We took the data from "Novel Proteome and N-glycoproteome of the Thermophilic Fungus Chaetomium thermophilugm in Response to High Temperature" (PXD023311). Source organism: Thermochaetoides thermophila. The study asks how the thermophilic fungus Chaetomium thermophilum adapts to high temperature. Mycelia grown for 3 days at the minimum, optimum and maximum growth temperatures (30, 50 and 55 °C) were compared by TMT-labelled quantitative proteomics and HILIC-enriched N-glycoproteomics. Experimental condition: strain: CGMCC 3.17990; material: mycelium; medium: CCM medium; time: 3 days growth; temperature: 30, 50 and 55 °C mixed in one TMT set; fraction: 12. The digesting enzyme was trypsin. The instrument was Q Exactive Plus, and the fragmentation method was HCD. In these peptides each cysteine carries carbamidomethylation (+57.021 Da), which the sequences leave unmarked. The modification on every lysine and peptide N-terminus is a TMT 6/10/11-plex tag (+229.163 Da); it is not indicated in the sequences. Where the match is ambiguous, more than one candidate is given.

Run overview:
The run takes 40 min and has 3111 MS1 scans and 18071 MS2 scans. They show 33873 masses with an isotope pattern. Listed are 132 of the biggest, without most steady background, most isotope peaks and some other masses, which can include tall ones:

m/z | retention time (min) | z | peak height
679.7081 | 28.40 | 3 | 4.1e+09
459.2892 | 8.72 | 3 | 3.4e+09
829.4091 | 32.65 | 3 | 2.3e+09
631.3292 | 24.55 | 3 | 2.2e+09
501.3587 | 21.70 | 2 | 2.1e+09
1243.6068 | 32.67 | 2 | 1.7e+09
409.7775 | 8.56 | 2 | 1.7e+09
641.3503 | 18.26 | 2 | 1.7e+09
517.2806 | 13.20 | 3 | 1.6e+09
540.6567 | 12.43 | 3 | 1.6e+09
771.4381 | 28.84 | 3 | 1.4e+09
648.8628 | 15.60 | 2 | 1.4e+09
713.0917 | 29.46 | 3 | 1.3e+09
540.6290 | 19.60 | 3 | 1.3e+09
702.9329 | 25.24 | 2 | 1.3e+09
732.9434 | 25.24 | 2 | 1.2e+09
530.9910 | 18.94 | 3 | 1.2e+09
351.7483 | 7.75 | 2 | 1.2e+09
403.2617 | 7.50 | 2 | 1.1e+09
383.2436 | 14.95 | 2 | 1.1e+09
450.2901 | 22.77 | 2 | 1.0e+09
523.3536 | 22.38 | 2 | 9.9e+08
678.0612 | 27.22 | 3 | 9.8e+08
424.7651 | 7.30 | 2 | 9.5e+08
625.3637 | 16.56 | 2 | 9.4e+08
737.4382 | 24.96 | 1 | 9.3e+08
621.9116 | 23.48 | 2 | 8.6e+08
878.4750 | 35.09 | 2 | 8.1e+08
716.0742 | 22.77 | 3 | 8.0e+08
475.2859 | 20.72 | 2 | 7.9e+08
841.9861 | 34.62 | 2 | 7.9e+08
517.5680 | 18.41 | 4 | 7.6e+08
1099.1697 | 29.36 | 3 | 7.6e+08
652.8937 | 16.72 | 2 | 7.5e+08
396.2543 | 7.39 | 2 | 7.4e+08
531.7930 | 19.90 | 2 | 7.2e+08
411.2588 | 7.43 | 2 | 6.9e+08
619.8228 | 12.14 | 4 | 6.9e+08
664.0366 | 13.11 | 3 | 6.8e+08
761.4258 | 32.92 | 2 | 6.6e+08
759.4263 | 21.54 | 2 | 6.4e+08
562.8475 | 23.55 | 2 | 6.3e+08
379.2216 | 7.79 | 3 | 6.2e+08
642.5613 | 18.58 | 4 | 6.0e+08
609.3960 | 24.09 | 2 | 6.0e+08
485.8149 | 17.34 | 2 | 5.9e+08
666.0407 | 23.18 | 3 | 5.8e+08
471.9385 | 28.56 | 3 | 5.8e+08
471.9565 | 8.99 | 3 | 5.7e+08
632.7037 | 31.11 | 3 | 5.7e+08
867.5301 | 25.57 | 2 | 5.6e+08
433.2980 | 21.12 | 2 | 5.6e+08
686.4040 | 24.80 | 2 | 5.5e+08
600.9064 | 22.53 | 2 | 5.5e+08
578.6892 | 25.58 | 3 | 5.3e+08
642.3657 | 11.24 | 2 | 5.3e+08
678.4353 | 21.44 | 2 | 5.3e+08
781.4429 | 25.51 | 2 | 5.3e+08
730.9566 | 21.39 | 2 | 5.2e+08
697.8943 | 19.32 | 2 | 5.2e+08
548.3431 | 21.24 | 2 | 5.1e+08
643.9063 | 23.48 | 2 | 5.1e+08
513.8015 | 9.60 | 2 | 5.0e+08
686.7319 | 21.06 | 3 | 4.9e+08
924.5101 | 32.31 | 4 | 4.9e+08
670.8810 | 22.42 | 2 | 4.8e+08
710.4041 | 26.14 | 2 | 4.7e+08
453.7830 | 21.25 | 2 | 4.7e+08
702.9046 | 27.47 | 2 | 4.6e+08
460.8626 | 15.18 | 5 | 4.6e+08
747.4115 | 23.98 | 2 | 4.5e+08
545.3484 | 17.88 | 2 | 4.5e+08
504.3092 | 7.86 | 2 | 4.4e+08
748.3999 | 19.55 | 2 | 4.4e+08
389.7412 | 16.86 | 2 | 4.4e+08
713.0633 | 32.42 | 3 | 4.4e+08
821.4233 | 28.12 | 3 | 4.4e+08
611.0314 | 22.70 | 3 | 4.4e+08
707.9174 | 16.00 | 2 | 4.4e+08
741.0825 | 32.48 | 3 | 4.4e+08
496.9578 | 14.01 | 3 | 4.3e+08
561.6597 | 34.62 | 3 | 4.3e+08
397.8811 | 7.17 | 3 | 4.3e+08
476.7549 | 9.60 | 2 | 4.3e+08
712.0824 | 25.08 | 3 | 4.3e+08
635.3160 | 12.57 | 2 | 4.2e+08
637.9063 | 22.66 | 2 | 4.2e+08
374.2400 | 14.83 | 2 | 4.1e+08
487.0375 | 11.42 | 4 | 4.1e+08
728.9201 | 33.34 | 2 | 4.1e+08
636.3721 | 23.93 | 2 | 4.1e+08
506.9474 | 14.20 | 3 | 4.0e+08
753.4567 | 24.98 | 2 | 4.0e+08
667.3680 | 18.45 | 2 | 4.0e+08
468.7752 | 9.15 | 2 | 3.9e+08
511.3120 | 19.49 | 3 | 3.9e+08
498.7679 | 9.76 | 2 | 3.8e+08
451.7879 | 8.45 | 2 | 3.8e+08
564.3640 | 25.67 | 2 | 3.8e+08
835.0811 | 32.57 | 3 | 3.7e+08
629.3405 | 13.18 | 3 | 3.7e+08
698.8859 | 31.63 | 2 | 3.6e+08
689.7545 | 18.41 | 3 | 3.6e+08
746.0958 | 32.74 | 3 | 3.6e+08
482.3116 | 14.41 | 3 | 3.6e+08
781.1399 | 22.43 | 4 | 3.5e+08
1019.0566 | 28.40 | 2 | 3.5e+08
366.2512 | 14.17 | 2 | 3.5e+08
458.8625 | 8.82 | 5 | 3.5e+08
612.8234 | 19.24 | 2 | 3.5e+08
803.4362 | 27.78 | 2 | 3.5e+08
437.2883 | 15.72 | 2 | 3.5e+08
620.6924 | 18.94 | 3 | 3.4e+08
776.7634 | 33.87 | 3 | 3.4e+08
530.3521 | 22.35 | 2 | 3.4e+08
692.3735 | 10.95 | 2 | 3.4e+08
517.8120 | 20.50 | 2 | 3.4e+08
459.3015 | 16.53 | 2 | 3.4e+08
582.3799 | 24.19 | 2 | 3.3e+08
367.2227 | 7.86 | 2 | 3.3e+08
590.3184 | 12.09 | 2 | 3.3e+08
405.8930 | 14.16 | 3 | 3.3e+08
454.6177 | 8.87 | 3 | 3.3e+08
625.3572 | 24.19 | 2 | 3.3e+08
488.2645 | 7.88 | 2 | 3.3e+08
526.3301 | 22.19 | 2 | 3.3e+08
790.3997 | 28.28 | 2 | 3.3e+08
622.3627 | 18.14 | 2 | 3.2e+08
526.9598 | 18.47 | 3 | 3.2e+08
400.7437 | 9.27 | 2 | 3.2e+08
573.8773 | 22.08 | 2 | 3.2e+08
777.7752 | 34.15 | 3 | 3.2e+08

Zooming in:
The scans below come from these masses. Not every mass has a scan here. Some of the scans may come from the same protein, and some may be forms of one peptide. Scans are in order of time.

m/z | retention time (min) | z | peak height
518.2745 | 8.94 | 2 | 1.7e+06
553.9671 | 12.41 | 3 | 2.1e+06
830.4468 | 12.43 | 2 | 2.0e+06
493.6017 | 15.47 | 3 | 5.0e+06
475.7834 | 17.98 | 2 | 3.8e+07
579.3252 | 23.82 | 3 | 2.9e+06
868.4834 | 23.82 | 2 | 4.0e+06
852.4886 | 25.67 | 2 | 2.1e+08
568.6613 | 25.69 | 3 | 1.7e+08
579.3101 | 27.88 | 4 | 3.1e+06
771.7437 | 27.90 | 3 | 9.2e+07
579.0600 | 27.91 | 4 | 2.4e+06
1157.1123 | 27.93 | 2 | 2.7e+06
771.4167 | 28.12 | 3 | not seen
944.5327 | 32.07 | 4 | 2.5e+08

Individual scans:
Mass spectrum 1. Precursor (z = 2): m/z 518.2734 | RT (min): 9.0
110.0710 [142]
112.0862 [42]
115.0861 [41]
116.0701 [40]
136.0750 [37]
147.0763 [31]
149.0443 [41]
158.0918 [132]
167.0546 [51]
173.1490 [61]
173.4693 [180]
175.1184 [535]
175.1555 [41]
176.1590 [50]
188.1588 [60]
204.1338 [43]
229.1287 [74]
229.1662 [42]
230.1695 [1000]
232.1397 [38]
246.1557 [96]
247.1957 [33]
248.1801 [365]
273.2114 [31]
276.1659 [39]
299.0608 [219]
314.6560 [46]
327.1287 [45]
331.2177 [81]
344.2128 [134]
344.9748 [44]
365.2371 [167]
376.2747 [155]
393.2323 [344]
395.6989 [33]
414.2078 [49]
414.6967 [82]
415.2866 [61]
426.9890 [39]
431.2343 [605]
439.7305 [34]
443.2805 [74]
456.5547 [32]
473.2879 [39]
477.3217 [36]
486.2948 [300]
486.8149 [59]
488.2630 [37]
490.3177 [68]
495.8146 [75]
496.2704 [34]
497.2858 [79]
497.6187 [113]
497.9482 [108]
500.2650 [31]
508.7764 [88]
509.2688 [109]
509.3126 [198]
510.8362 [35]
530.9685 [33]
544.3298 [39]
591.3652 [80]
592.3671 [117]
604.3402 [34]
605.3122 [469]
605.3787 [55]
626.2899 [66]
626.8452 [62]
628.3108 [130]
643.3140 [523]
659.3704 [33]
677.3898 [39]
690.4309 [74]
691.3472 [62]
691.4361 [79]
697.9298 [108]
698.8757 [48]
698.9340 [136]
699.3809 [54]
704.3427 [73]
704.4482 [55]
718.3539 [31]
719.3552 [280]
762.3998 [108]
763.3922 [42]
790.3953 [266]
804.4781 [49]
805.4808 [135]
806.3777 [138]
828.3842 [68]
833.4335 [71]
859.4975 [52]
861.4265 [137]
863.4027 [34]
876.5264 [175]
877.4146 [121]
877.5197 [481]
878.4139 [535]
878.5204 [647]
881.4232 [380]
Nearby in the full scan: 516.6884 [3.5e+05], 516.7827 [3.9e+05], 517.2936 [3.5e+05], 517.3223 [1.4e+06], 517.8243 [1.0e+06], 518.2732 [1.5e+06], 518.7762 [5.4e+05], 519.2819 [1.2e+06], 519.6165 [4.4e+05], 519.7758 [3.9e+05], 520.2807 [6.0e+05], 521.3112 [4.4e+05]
Proposed sequence: YPDNAAR (0.90)
From: DUF8035 domain-containing protein (CTHT_0013990, G0S1L1, Chaetomium thermophilum)
Interpreted peaks:
mz,ion
230.1695,intact tag
431.2343,y4
175.1184,y1
643.3140,y6
605.3122,b3
393.2323,b1
719.3552,b4
790.3953,b5
365.2371,a1
861.4265,b6
158.0918,y1-NH3
509.2688,prec-H2O^2
762.3998,a5
246.1557,y2
229.1287,y2-NH3
833.4335,a6
626.2899,y6-NH3
414.2078,y4-NH3
327.1287,internal PDN
112.0862,imm. R-NH3
136.0750,imm. Y

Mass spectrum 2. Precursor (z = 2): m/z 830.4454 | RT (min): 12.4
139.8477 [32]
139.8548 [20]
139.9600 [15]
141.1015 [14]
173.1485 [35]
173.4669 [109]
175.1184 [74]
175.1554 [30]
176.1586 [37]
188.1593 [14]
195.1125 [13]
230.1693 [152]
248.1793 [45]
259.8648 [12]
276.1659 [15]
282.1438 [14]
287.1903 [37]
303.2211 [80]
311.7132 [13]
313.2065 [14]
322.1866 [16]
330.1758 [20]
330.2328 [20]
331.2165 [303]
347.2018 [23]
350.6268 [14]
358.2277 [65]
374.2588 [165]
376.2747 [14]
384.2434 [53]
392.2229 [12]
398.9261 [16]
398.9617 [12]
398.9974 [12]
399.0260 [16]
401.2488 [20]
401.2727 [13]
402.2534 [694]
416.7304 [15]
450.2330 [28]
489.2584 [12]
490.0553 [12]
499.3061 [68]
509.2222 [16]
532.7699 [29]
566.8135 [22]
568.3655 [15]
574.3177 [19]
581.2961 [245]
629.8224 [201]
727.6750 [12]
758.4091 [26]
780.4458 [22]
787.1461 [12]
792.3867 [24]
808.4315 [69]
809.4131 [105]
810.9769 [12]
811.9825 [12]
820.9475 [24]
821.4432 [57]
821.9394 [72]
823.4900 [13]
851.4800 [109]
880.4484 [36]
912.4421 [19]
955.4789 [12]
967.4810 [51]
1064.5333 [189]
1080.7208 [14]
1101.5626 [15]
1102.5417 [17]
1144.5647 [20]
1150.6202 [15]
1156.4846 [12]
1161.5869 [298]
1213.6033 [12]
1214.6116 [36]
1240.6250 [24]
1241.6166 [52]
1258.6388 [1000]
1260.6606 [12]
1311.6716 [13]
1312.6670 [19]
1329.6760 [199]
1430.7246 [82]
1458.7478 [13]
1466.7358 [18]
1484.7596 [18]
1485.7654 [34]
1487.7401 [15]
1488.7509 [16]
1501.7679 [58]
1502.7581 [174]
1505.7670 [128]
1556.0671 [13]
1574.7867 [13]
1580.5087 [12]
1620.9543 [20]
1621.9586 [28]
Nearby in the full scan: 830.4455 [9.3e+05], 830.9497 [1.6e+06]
Proposed sequence: TAPPPSAPTTYATR (0.99)
From: DUF8035 domain-containing protein (CTHT_0013990, G0S1L1, Chaetomium thermophilum)
Interpreted peaks:
mz,ion
1258.6388,y12
402.2534,b2
331.2165,b1
1161.5869,y11
581.2961,y11^2
629.8224,y12^2
1329.6760,y13
1064.5333,y10
374.2588,a2
230.1693,intact tag
851.4800,b7
809.4131,y7
303.2211,a1
175.1184,y1
821.9394,prec-NH3^2
499.3061,b3
821.4432,prec-H2O^2
384.2434,b2-H2O
1241.6166,y12-NH3
967.4810,y9
880.4484,y8
1485.7654,b13
532.7699,y10^2
450.2330,internal PPPSA
1240.6250,y12-H2O
792.3867,y7-NH3
347.2018,y3
780.4458,b6
1144.5647,y11-NH3
330.1758,y3-NH3
1312.6670,y13-H2O iso1
1150.6202,b10
276.1659,y2
282.1438,internal PPS
1311.6716,y13-H2O
823.4900,a7
195.1125,internal PP

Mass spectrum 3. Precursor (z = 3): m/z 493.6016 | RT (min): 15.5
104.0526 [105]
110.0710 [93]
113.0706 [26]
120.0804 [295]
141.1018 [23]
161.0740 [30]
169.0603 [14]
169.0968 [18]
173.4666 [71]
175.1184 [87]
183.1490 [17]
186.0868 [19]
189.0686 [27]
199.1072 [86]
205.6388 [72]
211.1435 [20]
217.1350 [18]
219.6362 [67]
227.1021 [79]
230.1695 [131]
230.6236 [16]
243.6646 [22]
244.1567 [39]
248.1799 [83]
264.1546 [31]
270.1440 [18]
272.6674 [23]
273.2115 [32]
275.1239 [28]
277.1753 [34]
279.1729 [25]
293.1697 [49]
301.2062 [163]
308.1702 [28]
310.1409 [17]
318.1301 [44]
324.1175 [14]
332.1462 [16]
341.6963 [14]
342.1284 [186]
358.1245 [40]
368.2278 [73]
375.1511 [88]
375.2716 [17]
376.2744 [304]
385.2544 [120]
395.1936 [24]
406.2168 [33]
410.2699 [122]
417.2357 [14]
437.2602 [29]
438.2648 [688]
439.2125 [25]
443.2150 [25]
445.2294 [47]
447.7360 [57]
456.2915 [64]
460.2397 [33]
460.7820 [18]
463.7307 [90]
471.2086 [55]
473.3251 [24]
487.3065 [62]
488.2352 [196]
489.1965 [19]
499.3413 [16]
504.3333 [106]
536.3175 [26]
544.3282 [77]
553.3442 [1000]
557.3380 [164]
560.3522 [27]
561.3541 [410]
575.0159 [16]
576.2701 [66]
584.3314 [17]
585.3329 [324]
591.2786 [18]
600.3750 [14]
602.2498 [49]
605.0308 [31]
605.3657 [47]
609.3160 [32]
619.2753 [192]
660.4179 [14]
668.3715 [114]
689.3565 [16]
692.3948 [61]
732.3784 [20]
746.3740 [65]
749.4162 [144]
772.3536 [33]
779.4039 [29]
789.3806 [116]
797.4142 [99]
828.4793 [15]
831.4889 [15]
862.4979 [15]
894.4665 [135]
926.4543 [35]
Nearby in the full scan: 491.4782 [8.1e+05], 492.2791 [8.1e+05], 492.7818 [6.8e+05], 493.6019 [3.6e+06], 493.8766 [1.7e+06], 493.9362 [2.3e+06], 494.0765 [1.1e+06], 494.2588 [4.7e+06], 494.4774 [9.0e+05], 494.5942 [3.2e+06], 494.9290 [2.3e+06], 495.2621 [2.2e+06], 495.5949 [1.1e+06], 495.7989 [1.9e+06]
Proposed sequence: AHFPEDPAPIR (0.99)
From: DUF8035 domain-containing protein (CTHT_0013990, G0S1L1, Chaetomium thermophilum)
Interpreted peaks:
mz,ion
553.3442,y5
438.2648,b2
585.3329,b3
120.0804,imm. F
342.1284,internal PED
557.3380,a3
301.2062,b1
894.4665,y8
230.1695,intact tag
410.2699,a2
385.2544,y3
668.3715,y6
797.4142,y7
110.0710,imm. H
463.7307,b6^2
175.1184,y1
199.1072,internal PE-CO
227.1021,internal PE
368.2278,y3-NH3
219.6362,b2^2
456.2915,y4
447.7360,y8^2
293.1697,b3^2
926.4543,b6
277.1753,y5^2
406.2168,b5^2
273.2115,a1
779.4039,y7-H2O
536.3175,y5-NH3
141.1018,internal PA-CO
211.1435,internal PI
489.1965,internal FPED
169.0968,internal PA
183.1490,internal PI-CO
324.1175,internal PED-H2O
341.6963,b4^2

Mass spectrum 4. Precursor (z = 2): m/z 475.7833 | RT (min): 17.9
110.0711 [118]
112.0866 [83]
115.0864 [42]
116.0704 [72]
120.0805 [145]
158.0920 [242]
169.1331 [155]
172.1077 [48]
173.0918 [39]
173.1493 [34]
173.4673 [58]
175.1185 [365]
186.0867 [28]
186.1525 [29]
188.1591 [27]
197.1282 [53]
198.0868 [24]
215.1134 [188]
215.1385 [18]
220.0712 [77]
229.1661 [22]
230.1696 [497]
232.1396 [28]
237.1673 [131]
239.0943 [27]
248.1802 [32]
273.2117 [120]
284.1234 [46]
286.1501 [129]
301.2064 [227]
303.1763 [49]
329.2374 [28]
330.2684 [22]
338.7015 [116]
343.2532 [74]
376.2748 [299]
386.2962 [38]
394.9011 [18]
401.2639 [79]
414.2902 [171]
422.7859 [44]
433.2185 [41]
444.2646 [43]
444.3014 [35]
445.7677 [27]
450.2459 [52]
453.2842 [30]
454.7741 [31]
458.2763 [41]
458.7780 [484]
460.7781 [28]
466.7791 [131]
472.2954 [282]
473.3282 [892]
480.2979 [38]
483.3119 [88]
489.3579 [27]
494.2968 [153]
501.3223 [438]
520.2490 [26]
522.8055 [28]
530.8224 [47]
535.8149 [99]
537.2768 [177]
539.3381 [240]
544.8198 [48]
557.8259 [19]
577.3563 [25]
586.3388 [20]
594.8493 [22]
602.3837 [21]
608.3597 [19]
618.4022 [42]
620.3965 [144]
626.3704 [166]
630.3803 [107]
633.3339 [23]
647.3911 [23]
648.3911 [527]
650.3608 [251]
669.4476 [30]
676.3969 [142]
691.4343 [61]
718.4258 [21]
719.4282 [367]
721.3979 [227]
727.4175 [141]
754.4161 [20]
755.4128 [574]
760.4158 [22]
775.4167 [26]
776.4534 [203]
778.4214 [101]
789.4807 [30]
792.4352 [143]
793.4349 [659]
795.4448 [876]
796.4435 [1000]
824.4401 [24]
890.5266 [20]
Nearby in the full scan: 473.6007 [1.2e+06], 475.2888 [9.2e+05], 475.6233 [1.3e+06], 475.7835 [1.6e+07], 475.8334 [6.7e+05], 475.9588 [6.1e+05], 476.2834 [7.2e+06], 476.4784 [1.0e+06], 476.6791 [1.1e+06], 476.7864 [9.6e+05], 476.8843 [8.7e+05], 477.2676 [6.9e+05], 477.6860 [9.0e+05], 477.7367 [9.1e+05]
Proposed sequence: ALSFAGR (0.99)
From: Mitochondrial import receptor subunit tom22 (CTHT_0026640, G0S6L5, Chaetomium thermophilum)
Interpreted peaks:
mz,ion
473.3282,a3
648.3911,b4
230.1696,intact tag
501.3223,b3
719.4282,b5
175.1185,y1
650.3608,y6
158.0920,y1-NH3
301.2064,b1
776.4534,b6
215.1134,y2-NH3
537.2768,y5
414.2902,b2
120.0805,imm. F
620.3965,a4
466.7791,prec-H2O^2
286.1501,y3-NH3
273.2117,a1
630.3803,b4-H2O
483.3119,b3-H2O
112.0866,imm. R-NH3
691.4343,a5
450.2459,y4
303.1763,y3
433.2185,y4-NH3
386.2962,a2
232.1396,y2
520.2490,y5-NH3
633.3339,y6-NH3

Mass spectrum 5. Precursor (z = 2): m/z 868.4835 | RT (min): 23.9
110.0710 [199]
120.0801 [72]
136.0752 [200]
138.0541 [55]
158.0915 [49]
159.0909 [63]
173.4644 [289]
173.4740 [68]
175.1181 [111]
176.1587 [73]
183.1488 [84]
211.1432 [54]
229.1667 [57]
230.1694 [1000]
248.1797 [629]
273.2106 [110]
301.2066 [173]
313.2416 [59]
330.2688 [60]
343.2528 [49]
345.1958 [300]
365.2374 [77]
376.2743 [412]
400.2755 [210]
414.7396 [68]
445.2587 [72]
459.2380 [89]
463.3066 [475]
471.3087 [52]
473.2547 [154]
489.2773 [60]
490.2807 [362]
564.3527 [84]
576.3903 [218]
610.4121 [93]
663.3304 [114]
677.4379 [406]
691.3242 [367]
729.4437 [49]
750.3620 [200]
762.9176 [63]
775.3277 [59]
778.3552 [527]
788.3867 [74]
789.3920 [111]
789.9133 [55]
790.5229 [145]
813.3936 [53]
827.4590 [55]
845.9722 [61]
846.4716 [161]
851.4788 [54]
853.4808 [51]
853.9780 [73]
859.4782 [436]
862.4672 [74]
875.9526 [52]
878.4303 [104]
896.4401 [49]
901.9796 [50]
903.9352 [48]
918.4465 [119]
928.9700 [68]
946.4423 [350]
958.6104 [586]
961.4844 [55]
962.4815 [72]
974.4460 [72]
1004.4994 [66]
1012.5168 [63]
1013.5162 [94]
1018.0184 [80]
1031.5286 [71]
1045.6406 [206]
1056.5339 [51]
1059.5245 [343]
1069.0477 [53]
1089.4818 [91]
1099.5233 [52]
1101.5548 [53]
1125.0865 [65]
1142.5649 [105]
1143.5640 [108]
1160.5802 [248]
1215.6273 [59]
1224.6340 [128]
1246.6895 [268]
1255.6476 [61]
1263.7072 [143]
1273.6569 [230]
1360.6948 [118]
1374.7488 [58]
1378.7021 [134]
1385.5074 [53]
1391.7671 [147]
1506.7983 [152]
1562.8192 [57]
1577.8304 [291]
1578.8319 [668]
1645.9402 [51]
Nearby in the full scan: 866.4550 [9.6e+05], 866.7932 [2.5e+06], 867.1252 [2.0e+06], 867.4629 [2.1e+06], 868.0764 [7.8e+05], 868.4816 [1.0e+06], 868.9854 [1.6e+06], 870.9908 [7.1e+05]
Proposed sequence: DQW(diox)SPALTISK (0.90)
From: Ubiquitin-conjugating enzyme E2-16 kDa (CTHT_0016670, G0S2B7, Chaetomium thermophilum)
Interpreted peaks:
mz,ion
230.1694,intact tag
958.6104,y7
778.3552,b4
463.3066,y2
859.4782,prec-H2O^2
376.2743,y1
677.4379,y4
691.3242,b3
946.4423,b6
1059.5245,b7
345.1958,b1
1246.6895,y9-NH3
1160.5802,b8
1273.6569,b9
576.3903,y3
1045.6406,y8
750.3620,a4
473.2547,b2
1391.7671,y10
790.5229,y5
1263.7072,y9
918.4465,a6
1360.6948,b10
663.3304,a3
1143.5640,b8-H2O iso1
1142.5649,b8-H2O
445.2587,a2
1031.5286,a7
159.0909,imm. W
1255.6476,b9-H2O
1374.7488,y10-NH3

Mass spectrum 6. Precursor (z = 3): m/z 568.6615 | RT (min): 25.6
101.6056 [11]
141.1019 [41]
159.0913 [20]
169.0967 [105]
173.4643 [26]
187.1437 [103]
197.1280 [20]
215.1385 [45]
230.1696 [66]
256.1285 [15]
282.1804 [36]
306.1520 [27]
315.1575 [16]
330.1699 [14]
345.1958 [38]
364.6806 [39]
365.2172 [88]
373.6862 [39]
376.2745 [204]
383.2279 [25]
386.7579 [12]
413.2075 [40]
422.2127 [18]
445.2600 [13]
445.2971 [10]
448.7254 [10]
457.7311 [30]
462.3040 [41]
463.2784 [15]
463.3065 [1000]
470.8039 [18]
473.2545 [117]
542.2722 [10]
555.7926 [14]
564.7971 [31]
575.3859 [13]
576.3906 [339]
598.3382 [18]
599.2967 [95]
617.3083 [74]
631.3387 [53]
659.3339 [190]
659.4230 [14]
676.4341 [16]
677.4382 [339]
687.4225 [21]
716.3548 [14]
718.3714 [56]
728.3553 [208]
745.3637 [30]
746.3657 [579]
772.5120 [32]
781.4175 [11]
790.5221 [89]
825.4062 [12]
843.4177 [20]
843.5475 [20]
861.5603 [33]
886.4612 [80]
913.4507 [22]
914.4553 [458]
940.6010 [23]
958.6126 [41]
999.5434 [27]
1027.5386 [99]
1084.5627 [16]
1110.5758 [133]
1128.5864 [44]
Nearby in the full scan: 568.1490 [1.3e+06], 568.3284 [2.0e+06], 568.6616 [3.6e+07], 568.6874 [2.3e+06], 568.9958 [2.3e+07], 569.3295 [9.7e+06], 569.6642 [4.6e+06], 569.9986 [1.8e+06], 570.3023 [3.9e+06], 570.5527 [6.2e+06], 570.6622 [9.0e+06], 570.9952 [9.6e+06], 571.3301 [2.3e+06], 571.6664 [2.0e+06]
Relative to scan 5, the neutral mass is about 31.99 Da lighter. Shared peaks include scan 5's b1, b2, y1, y2, y3, y4, y5 and y7. Shifted by that mass: scan 5's b3 to 659.3339, b4 to 746.3657, b6 to 914.4553, b7 to 1027.5386, b8 to 1128.5864.
Proposed sequence: DQWSPALTISK (0.99)
From: Ubiquitin-conjugating enzyme E2-16 kDa (CTHT_0016670, G0S2B7, Chaetomium thermophilum)
Interpreted peaks:
mz,ion
463.3065,y2
746.3657,b4
914.4553,b6
576.3906,y3
677.4382,y4
728.3553,b4-H2O
376.2745,y1
659.3339,b3
1110.5758,b8-H2O
473.2545,b2
169.0967,internal PA
187.1437,internal LT-CO
1027.5386,b7
790.5221,y5
886.4612,a6
230.1696,intact tag
718.3714,a4
631.3387,a3
215.1385,internal LT
1128.5864,b8
141.1019,internal PA-CO
958.6126,y7
345.1958,b1
282.1804,internal PAL
861.5603,y6
772.5120,y5-H2O
999.5434,a7
383.2279,internal PALT
940.6010,y7-H2O
843.4177,b5
197.1280,internal LT-H2O
159.0913,imm. W
843.5475,y6-H2O
470.8039,y7-H2O^2
256.1285,internal SPA
659.4230,y4-H2O
445.2600,a2
825.4062,b5-H2O
386.7579,y5-H2O^2
445.2971,y2-H2O

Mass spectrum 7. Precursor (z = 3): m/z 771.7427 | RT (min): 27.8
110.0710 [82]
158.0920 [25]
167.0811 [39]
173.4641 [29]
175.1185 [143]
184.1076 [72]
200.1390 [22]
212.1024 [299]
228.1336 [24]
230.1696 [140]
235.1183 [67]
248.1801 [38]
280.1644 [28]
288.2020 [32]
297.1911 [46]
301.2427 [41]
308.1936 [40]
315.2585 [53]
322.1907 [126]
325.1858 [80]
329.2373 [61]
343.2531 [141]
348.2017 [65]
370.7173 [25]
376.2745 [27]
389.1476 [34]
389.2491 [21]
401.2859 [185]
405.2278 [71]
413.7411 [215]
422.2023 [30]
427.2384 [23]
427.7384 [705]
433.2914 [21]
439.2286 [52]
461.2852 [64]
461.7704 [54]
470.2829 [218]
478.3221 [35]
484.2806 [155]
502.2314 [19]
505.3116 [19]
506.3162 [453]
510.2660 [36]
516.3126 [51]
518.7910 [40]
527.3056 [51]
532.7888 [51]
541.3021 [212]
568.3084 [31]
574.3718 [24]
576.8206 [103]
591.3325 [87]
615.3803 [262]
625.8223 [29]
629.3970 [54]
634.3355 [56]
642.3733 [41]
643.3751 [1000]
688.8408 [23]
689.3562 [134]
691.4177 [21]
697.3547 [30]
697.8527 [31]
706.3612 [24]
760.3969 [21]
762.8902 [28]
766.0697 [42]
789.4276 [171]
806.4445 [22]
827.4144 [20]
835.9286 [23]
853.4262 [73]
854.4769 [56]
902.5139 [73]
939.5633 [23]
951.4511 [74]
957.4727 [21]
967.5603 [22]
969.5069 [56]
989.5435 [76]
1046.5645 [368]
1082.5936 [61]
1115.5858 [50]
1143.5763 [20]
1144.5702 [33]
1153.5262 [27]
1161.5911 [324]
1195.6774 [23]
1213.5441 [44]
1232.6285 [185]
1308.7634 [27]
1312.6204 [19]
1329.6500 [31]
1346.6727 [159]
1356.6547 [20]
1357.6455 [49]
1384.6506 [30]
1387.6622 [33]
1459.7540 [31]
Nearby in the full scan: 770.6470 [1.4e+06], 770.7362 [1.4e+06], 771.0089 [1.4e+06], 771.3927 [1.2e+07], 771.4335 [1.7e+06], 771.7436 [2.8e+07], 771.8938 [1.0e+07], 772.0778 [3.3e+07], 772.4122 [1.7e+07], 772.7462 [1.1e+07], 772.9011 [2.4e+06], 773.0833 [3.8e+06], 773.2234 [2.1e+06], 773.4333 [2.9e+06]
Proposed sequence: IYHPNINAN(deam)GSICLDILR (0.99)
From: Ubiquitin-conjugating enzyme E2-16 kDa (CTHT_0016670, G0S2B7, Chaetomium thermophilum)
Interpreted peaks:
mz,ion
643.3751,b3
427.7384,b5^2
506.3162,b2
1046.5645,y9
1161.5911,y10
212.1024,internal PN
615.3803,a3
541.3021,b7^2
401.2859,y3
1232.6285,y11
789.4276,y6
1346.6727,y12
484.2806,b6^2
175.1185,y1
343.2531,b1
230.1696,intact tag
322.1907,b3^2
576.8206,b8^2
110.0710,imm. H
325.1858,internal PNI
989.5435,y8
902.5139,y7
184.1076,internal PN-CO
235.1183,internal HP
634.3355,b9^2
854.4769,b5
629.3970,y5
315.2585,a1
439.2286,internal PNIN
516.3126,y4
532.7888,b7-NH3^2
766.0697,prec-NH3^3
510.2660,internal PNINA
478.3221,a2
389.1476,internal CLD
1144.5702,y10-NH3
288.2020,y2
568.3084,b8-NH3^2
697.8527,b11-NH3^2
1329.6500,y12-NH3
1459.7540,y13
697.3547,b11-H2O^2
625.8223,b9-NH3^2
370.7173,b4^2
158.0920,y1-NH3
706.3612,b11^2
228.1336,internal NI
835.9286,y15^2
939.5633,a6
200.1390,internal NI-CO
967.5603,b6
1143.5763,y10-H2O
827.4144,y15-NH3^2
502.2314,internal ICLD

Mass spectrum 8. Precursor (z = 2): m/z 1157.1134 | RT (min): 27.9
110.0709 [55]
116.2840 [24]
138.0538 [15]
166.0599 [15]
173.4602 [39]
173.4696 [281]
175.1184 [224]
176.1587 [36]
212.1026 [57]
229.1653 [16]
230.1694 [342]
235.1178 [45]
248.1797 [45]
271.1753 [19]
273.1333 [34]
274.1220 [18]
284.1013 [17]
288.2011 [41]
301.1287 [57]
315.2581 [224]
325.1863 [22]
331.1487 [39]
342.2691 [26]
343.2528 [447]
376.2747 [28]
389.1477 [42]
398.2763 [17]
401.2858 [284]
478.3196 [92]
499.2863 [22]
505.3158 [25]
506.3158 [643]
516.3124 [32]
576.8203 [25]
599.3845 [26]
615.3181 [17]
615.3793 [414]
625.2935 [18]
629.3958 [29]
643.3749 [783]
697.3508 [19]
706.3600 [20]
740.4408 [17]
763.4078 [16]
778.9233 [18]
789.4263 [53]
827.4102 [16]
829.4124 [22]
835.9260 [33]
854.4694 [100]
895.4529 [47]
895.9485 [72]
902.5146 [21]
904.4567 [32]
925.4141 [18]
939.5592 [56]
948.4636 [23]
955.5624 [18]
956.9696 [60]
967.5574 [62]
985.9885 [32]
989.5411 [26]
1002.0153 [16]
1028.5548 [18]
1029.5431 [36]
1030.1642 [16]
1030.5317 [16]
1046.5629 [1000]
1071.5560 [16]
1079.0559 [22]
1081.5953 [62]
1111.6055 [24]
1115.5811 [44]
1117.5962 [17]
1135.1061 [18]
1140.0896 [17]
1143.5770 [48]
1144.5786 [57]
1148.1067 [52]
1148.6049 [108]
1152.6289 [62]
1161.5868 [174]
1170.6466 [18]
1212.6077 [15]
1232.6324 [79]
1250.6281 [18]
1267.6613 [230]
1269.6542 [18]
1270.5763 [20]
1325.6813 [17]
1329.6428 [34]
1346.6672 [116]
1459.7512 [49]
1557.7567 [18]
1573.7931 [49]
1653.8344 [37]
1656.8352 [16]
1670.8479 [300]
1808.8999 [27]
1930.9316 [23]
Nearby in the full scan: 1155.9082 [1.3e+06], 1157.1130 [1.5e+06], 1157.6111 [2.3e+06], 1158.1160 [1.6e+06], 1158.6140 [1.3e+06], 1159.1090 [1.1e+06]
The same neutral mass as scan 7, at another charge and at about the same time. The peaks in common include that scan's y7, y8, y9, y10, y11, y12, y13 and y15^2.
Proposed sequence: IYHPNINAN(deam)GSICLDILR (0.99)
From: Ubiquitin-conjugating enzyme E2-16 kDa (CTHT_0016670, G0S2B7, Chaetomium thermophilum)
Interpreted peaks:
mz,ion
1046.5629,y9
643.3749,b3
506.3158,b2
343.2528,b1
615.3793,a3
230.1694,intact tag
1670.8479,y15
401.2858,y3
1267.6613,b9
315.2581,a1
175.1184,y1
1161.5868,y10
1346.6672,y12
1148.6049,prec-NH3^2
854.4694,b5
478.3196,a2
1232.6324,y11
895.9485,y16-NH3^2
1152.6289,b8
967.5574,b6
1081.5953,b7
956.9696,b15^2
212.1026,internal PN
301.1287,internal YH
1144.5786,y10-H2O iso1
939.5592,a6
110.0709,imm. H
789.4263,y6
1148.1067,prec-H2O^2
1573.7931,y14
1459.7512,y13
1143.5770,y10-H2O
895.4529,y16-H2O^2
235.1178,internal HP
389.1477,internal CLD
288.2011,y2
1653.8344,y15-NH3
1029.5431,y9-NH3
1329.6428,y12-NH3
273.1333,internal YH-CO
835.9260,y15^2
904.4567,y16^2
985.9885,y17^2
516.3124,y4
629.3958,y5
989.5411,y8
948.4636,b15-NH3^2
499.2863,y4-NH3
325.1863,internal PNI
902.5146,y7
706.3600,b11^2
271.1753,y2-NH3
697.3508,b11-H2O^2
625.2935,internal PNINAN(deam)
1250.6281,b9-NH3
1028.5548,y9-H2O
274.1220,internal IC
827.4102,y15-NH3^2

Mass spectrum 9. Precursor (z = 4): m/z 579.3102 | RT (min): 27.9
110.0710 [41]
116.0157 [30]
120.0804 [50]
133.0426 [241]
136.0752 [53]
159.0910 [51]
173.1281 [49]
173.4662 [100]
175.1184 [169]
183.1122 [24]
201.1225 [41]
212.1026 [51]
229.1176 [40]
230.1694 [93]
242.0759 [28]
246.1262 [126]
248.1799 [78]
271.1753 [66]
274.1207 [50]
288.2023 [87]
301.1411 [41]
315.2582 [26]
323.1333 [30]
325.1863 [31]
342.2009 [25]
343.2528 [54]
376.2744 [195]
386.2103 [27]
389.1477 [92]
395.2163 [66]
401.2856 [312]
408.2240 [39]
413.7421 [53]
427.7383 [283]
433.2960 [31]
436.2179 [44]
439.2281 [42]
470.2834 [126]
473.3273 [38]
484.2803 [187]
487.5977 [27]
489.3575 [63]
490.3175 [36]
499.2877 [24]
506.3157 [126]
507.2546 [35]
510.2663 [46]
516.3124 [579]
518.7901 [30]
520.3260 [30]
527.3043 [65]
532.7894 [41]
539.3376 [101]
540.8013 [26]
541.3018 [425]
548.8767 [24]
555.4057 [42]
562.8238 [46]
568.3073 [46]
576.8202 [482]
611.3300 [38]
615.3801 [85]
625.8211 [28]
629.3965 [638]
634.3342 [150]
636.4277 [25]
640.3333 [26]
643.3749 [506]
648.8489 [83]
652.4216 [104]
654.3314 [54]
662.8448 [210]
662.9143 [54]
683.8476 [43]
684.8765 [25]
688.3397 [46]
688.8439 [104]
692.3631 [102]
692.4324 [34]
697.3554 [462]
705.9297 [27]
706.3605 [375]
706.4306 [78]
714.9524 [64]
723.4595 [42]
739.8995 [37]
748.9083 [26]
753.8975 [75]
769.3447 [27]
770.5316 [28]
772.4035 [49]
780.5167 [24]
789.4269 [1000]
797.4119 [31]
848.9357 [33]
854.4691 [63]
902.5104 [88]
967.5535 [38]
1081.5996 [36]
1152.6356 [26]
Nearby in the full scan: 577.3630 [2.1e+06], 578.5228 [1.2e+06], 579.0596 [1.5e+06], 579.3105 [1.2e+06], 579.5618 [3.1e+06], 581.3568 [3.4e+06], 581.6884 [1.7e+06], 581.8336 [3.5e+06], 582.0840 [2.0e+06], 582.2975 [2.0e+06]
Proposed sequence: IYHPNINAN(deam)GSICLDILR at M+1 (0.90)
From: Ubiquitin-conjugating enzyme E2-16 kDa (CTHT_0016670, G0S2B7, Chaetomium thermophilum)
Interpreted peaks:
mz,ion
789.4269,y6
629.3965,y5
516.3124,y4
643.3749,b3
576.8202,b8^2
697.3554,b11-H2O^2
541.3018,b7^2
706.3605,b11^2
401.2856,y3
427.7383,b5^2
133.0426,imm. C(cam)
662.8448,b10^2
484.2803,b6^2
175.1184,y1
634.3342,b9^2
506.3157,b2
246.1262,internal IC-CO
230.1694,intact tag
389.1477,internal CLD
902.5104,y7
288.2023,y2
615.3801,a3
753.8975,b12-H2O^2
395.2163,y6^2
271.1753,y2-NH3
854.4691,b5
343.2528,b1
654.3314,b10-NH3^2
136.0752,imm. Y
212.1026,internal PN
274.1207,internal IC
173.1281,internal SI-CO
772.4035,y6-NH3
510.2663,internal PNINA
568.3073,b8-NH3^2
439.2281,internal PNIN
110.0710,imm. H
532.7894,b7-NH3^2
201.1225,internal SI
229.1176,internal LD
967.5535,b6
1081.5996,b7
325.1863,internal PNI
625.8211,b9-NH3^2
386.2103,y6-H2O^2
1152.6356,b8
315.2582,a1
342.2009,internal LDI
183.1122,internal SI-H2O
499.2877,y4-NH3

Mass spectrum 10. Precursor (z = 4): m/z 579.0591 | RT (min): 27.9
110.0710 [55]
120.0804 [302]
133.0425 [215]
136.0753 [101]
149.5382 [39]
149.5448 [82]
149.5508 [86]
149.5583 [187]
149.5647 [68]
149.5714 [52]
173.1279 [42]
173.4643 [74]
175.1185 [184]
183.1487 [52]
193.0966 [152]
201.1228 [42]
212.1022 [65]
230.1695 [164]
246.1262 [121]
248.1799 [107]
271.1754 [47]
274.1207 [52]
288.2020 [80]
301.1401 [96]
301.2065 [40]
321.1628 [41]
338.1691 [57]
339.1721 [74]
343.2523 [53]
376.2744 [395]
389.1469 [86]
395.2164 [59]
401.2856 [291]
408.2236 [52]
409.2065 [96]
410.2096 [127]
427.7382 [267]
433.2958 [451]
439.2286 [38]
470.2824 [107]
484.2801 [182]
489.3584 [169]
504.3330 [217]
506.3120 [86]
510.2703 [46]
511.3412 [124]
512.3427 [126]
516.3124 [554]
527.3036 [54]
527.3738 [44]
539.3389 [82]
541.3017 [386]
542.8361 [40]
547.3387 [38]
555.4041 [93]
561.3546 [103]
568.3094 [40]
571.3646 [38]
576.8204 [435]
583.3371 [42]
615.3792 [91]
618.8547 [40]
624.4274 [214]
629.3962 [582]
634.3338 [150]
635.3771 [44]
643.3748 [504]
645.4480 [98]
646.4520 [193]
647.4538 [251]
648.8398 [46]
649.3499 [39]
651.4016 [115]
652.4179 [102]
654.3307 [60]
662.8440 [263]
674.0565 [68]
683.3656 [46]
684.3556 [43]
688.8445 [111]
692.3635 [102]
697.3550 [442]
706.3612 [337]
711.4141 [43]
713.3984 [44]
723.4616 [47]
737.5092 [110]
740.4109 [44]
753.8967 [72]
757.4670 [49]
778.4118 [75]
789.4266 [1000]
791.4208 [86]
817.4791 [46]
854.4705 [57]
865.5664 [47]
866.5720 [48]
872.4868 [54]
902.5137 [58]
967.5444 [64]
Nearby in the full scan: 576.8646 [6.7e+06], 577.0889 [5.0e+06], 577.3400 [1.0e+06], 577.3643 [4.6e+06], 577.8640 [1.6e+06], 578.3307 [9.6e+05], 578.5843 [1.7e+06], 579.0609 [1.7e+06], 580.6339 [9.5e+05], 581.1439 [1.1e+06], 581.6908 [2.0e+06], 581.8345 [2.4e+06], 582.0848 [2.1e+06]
The same neutral mass as scan 7, at another charge and at about the same time. The peaks in common include scan 7's b11^2, y1, y2, y3, y4, y5, y6 and y7.
Proposed sequence: IYHPNINAN(deam)GSICLDILR (0.98)
From: Ubiquitin-conjugating enzyme E2-16 kDa (CTHT_0016670, G0S2B7, Chaetomium thermophilum)
Interpreted peaks:
mz,ion
789.4266,y6
629.3962,y5
516.3124,y4
643.3748,b3
697.3550,b11-H2O^2
576.8204,b8^2
541.3017,b7^2
706.3612,b11^2
401.2856,y3
427.7382,b5^2
662.8440,b10^2
133.0425,imm. C(cam)
175.1185,y1
484.2801,b6^2
230.1695,intact tag
634.3338,b9^2
246.1262,internal IC-CO
136.0753,imm. Y
615.3792,a3
506.3120,b2
389.1469,internal CLD
288.2020,y2
753.8967,b12-H2O^2
212.1022,internal PN
967.5444,b6
654.3307,b10-NH3^2
395.2164,y6^2
902.5137,y7
854.4705,b5
110.0710,imm. H
343.2523,b1
274.1207,internal IC
271.1754,y2-NH3
173.1279,internal SI-CO
201.1228,internal SI
568.3094,b8-NH3^2
439.2286,internal PNIN

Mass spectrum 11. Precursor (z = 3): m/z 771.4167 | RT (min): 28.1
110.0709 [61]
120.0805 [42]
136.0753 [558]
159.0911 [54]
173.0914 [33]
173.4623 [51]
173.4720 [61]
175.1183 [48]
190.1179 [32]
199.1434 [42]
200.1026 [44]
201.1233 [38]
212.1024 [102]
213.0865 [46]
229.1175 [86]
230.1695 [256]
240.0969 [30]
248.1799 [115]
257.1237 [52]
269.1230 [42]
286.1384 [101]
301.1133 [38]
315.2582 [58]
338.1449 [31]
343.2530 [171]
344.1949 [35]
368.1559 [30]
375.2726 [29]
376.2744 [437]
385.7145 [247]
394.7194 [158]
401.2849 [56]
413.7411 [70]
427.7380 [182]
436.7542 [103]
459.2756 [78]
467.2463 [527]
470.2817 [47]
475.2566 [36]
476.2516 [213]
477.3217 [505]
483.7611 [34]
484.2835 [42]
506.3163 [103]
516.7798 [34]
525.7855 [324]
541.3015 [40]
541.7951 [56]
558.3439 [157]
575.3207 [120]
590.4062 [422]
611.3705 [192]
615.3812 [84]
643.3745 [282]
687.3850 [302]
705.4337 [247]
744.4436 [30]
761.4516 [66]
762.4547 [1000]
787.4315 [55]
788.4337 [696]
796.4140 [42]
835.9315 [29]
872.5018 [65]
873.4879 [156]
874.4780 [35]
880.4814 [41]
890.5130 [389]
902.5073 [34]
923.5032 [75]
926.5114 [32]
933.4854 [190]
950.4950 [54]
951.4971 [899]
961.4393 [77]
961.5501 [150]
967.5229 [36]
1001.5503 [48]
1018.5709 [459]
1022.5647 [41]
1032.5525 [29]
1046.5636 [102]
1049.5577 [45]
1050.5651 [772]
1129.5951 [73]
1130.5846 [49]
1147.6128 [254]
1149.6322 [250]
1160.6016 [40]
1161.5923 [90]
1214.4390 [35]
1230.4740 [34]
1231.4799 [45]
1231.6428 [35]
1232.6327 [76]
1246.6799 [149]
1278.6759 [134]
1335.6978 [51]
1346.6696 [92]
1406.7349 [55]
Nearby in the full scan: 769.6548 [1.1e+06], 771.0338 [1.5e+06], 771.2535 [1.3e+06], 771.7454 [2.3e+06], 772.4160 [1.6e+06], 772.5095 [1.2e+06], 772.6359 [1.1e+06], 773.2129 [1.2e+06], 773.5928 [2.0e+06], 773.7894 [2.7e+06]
Relative to scan 7, the neutral mass is about 0.98 Da lighter. Shared peaks include scan 7's b3, b5^2, b6^2, b7^2, y1, y3, y7 and y9. Shifted by that mass: that scan's y10 to 1160.6016, y11 to 1231.6428.
Proposed sequence: IYHPNINANGSICLDILR (0.90)
From: Ubiquitin-conjugating enzyme E2-16 kDa (CTHT_0016670, G0S2B7, Chaetomium thermophilum)
Interpreted peaks:
mz,ion
136.0753,imm. Y
643.3745,b3
230.1695,intact tag
427.7380,b5^2
343.2530,b1
506.3163,b2
1046.5636,y9
615.3812,a3
110.0709,imm. H
315.2582,a1
401.2849,y3
175.1183,y1
484.2835,b6^2
1160.6016,y10
541.3015,b7^2
1231.6428,y11
902.5073,y7

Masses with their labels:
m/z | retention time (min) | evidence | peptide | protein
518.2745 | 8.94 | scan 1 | YPDNAAR | DUF8035 domain-containing protein (G0S1L1)
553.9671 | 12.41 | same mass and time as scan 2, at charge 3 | TAPPPSAPTTYATR | DUF8035 domain-containing protein (G0S1L1)
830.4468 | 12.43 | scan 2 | TAPPPSAPTTYATR | DUF8035 domain-containing protein (G0S1L1)
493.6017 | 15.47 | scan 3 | AHFPEDPAPIR | DUF8035 domain-containing protein (G0S1L1)
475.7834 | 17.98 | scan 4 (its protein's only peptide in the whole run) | ALSFAGR | Mitochondrial import receptor subunit tom22 (G0S6L5) (rests on one peptide)
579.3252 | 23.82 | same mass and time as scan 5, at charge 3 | DQW(diox)SPALTISK | Ubiquitin-conjugating enzyme E2-16 kDa (G0S2B7)
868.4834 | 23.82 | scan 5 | DQW(diox)SPALTISK | Ubiquitin-conjugating enzyme E2-16 kDa (G0S2B7)
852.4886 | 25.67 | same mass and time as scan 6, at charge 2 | DQWSPALTISK | Ubiquitin-conjugating enzyme E2-16 kDa (G0S2B7)
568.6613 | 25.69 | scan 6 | DQWSPALTISK | Ubiquitin-conjugating enzyme E2-16 kDa (G0S2B7)
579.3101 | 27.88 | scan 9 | IYHPNINAN(deam)GSICLDILR at M+1 | Ubiquitin-conjugating enzyme E2-16 kDa (G0S2B7)
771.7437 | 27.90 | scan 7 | IYHPNINAN(deam)GSICLDILR | Ubiquitin-conjugating enzyme E2-16 kDa (G0S2B7)
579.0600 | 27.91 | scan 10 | IYHPNINAN(deam)GSICLDILR | Ubiquitin-conjugating enzyme E2-16 kDa (G0S2B7)
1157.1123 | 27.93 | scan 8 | IYHPNINAN(deam)GSICLDILR | Ubiquitin-conjugating enzyme E2-16 kDa (G0S2B7)
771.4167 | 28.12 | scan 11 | IYHPNINANGSICLDILR | Ubiquitin-conjugating enzyme E2-16 kDa (G0S2B7)
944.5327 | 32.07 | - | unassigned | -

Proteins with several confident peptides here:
- Scans 1, 2 and 3: 3 peptides of DUF8035 domain-containing protein (CTHT_0013990, G0S1L1, Chaetomium thermophilum). These scans cover residues 10-16, 67-80 and 754-764 of its 972 residues.
- Scans 5, 6, 7, 8, 9, 10 and 11: 2 peptides of Ubiquitin-conjugating enzyme E2-16 kDa (CTHT_0016670, G0S2B7, Chaetomium thermophilum). These scans cover residues 73-101 of its 147 residues.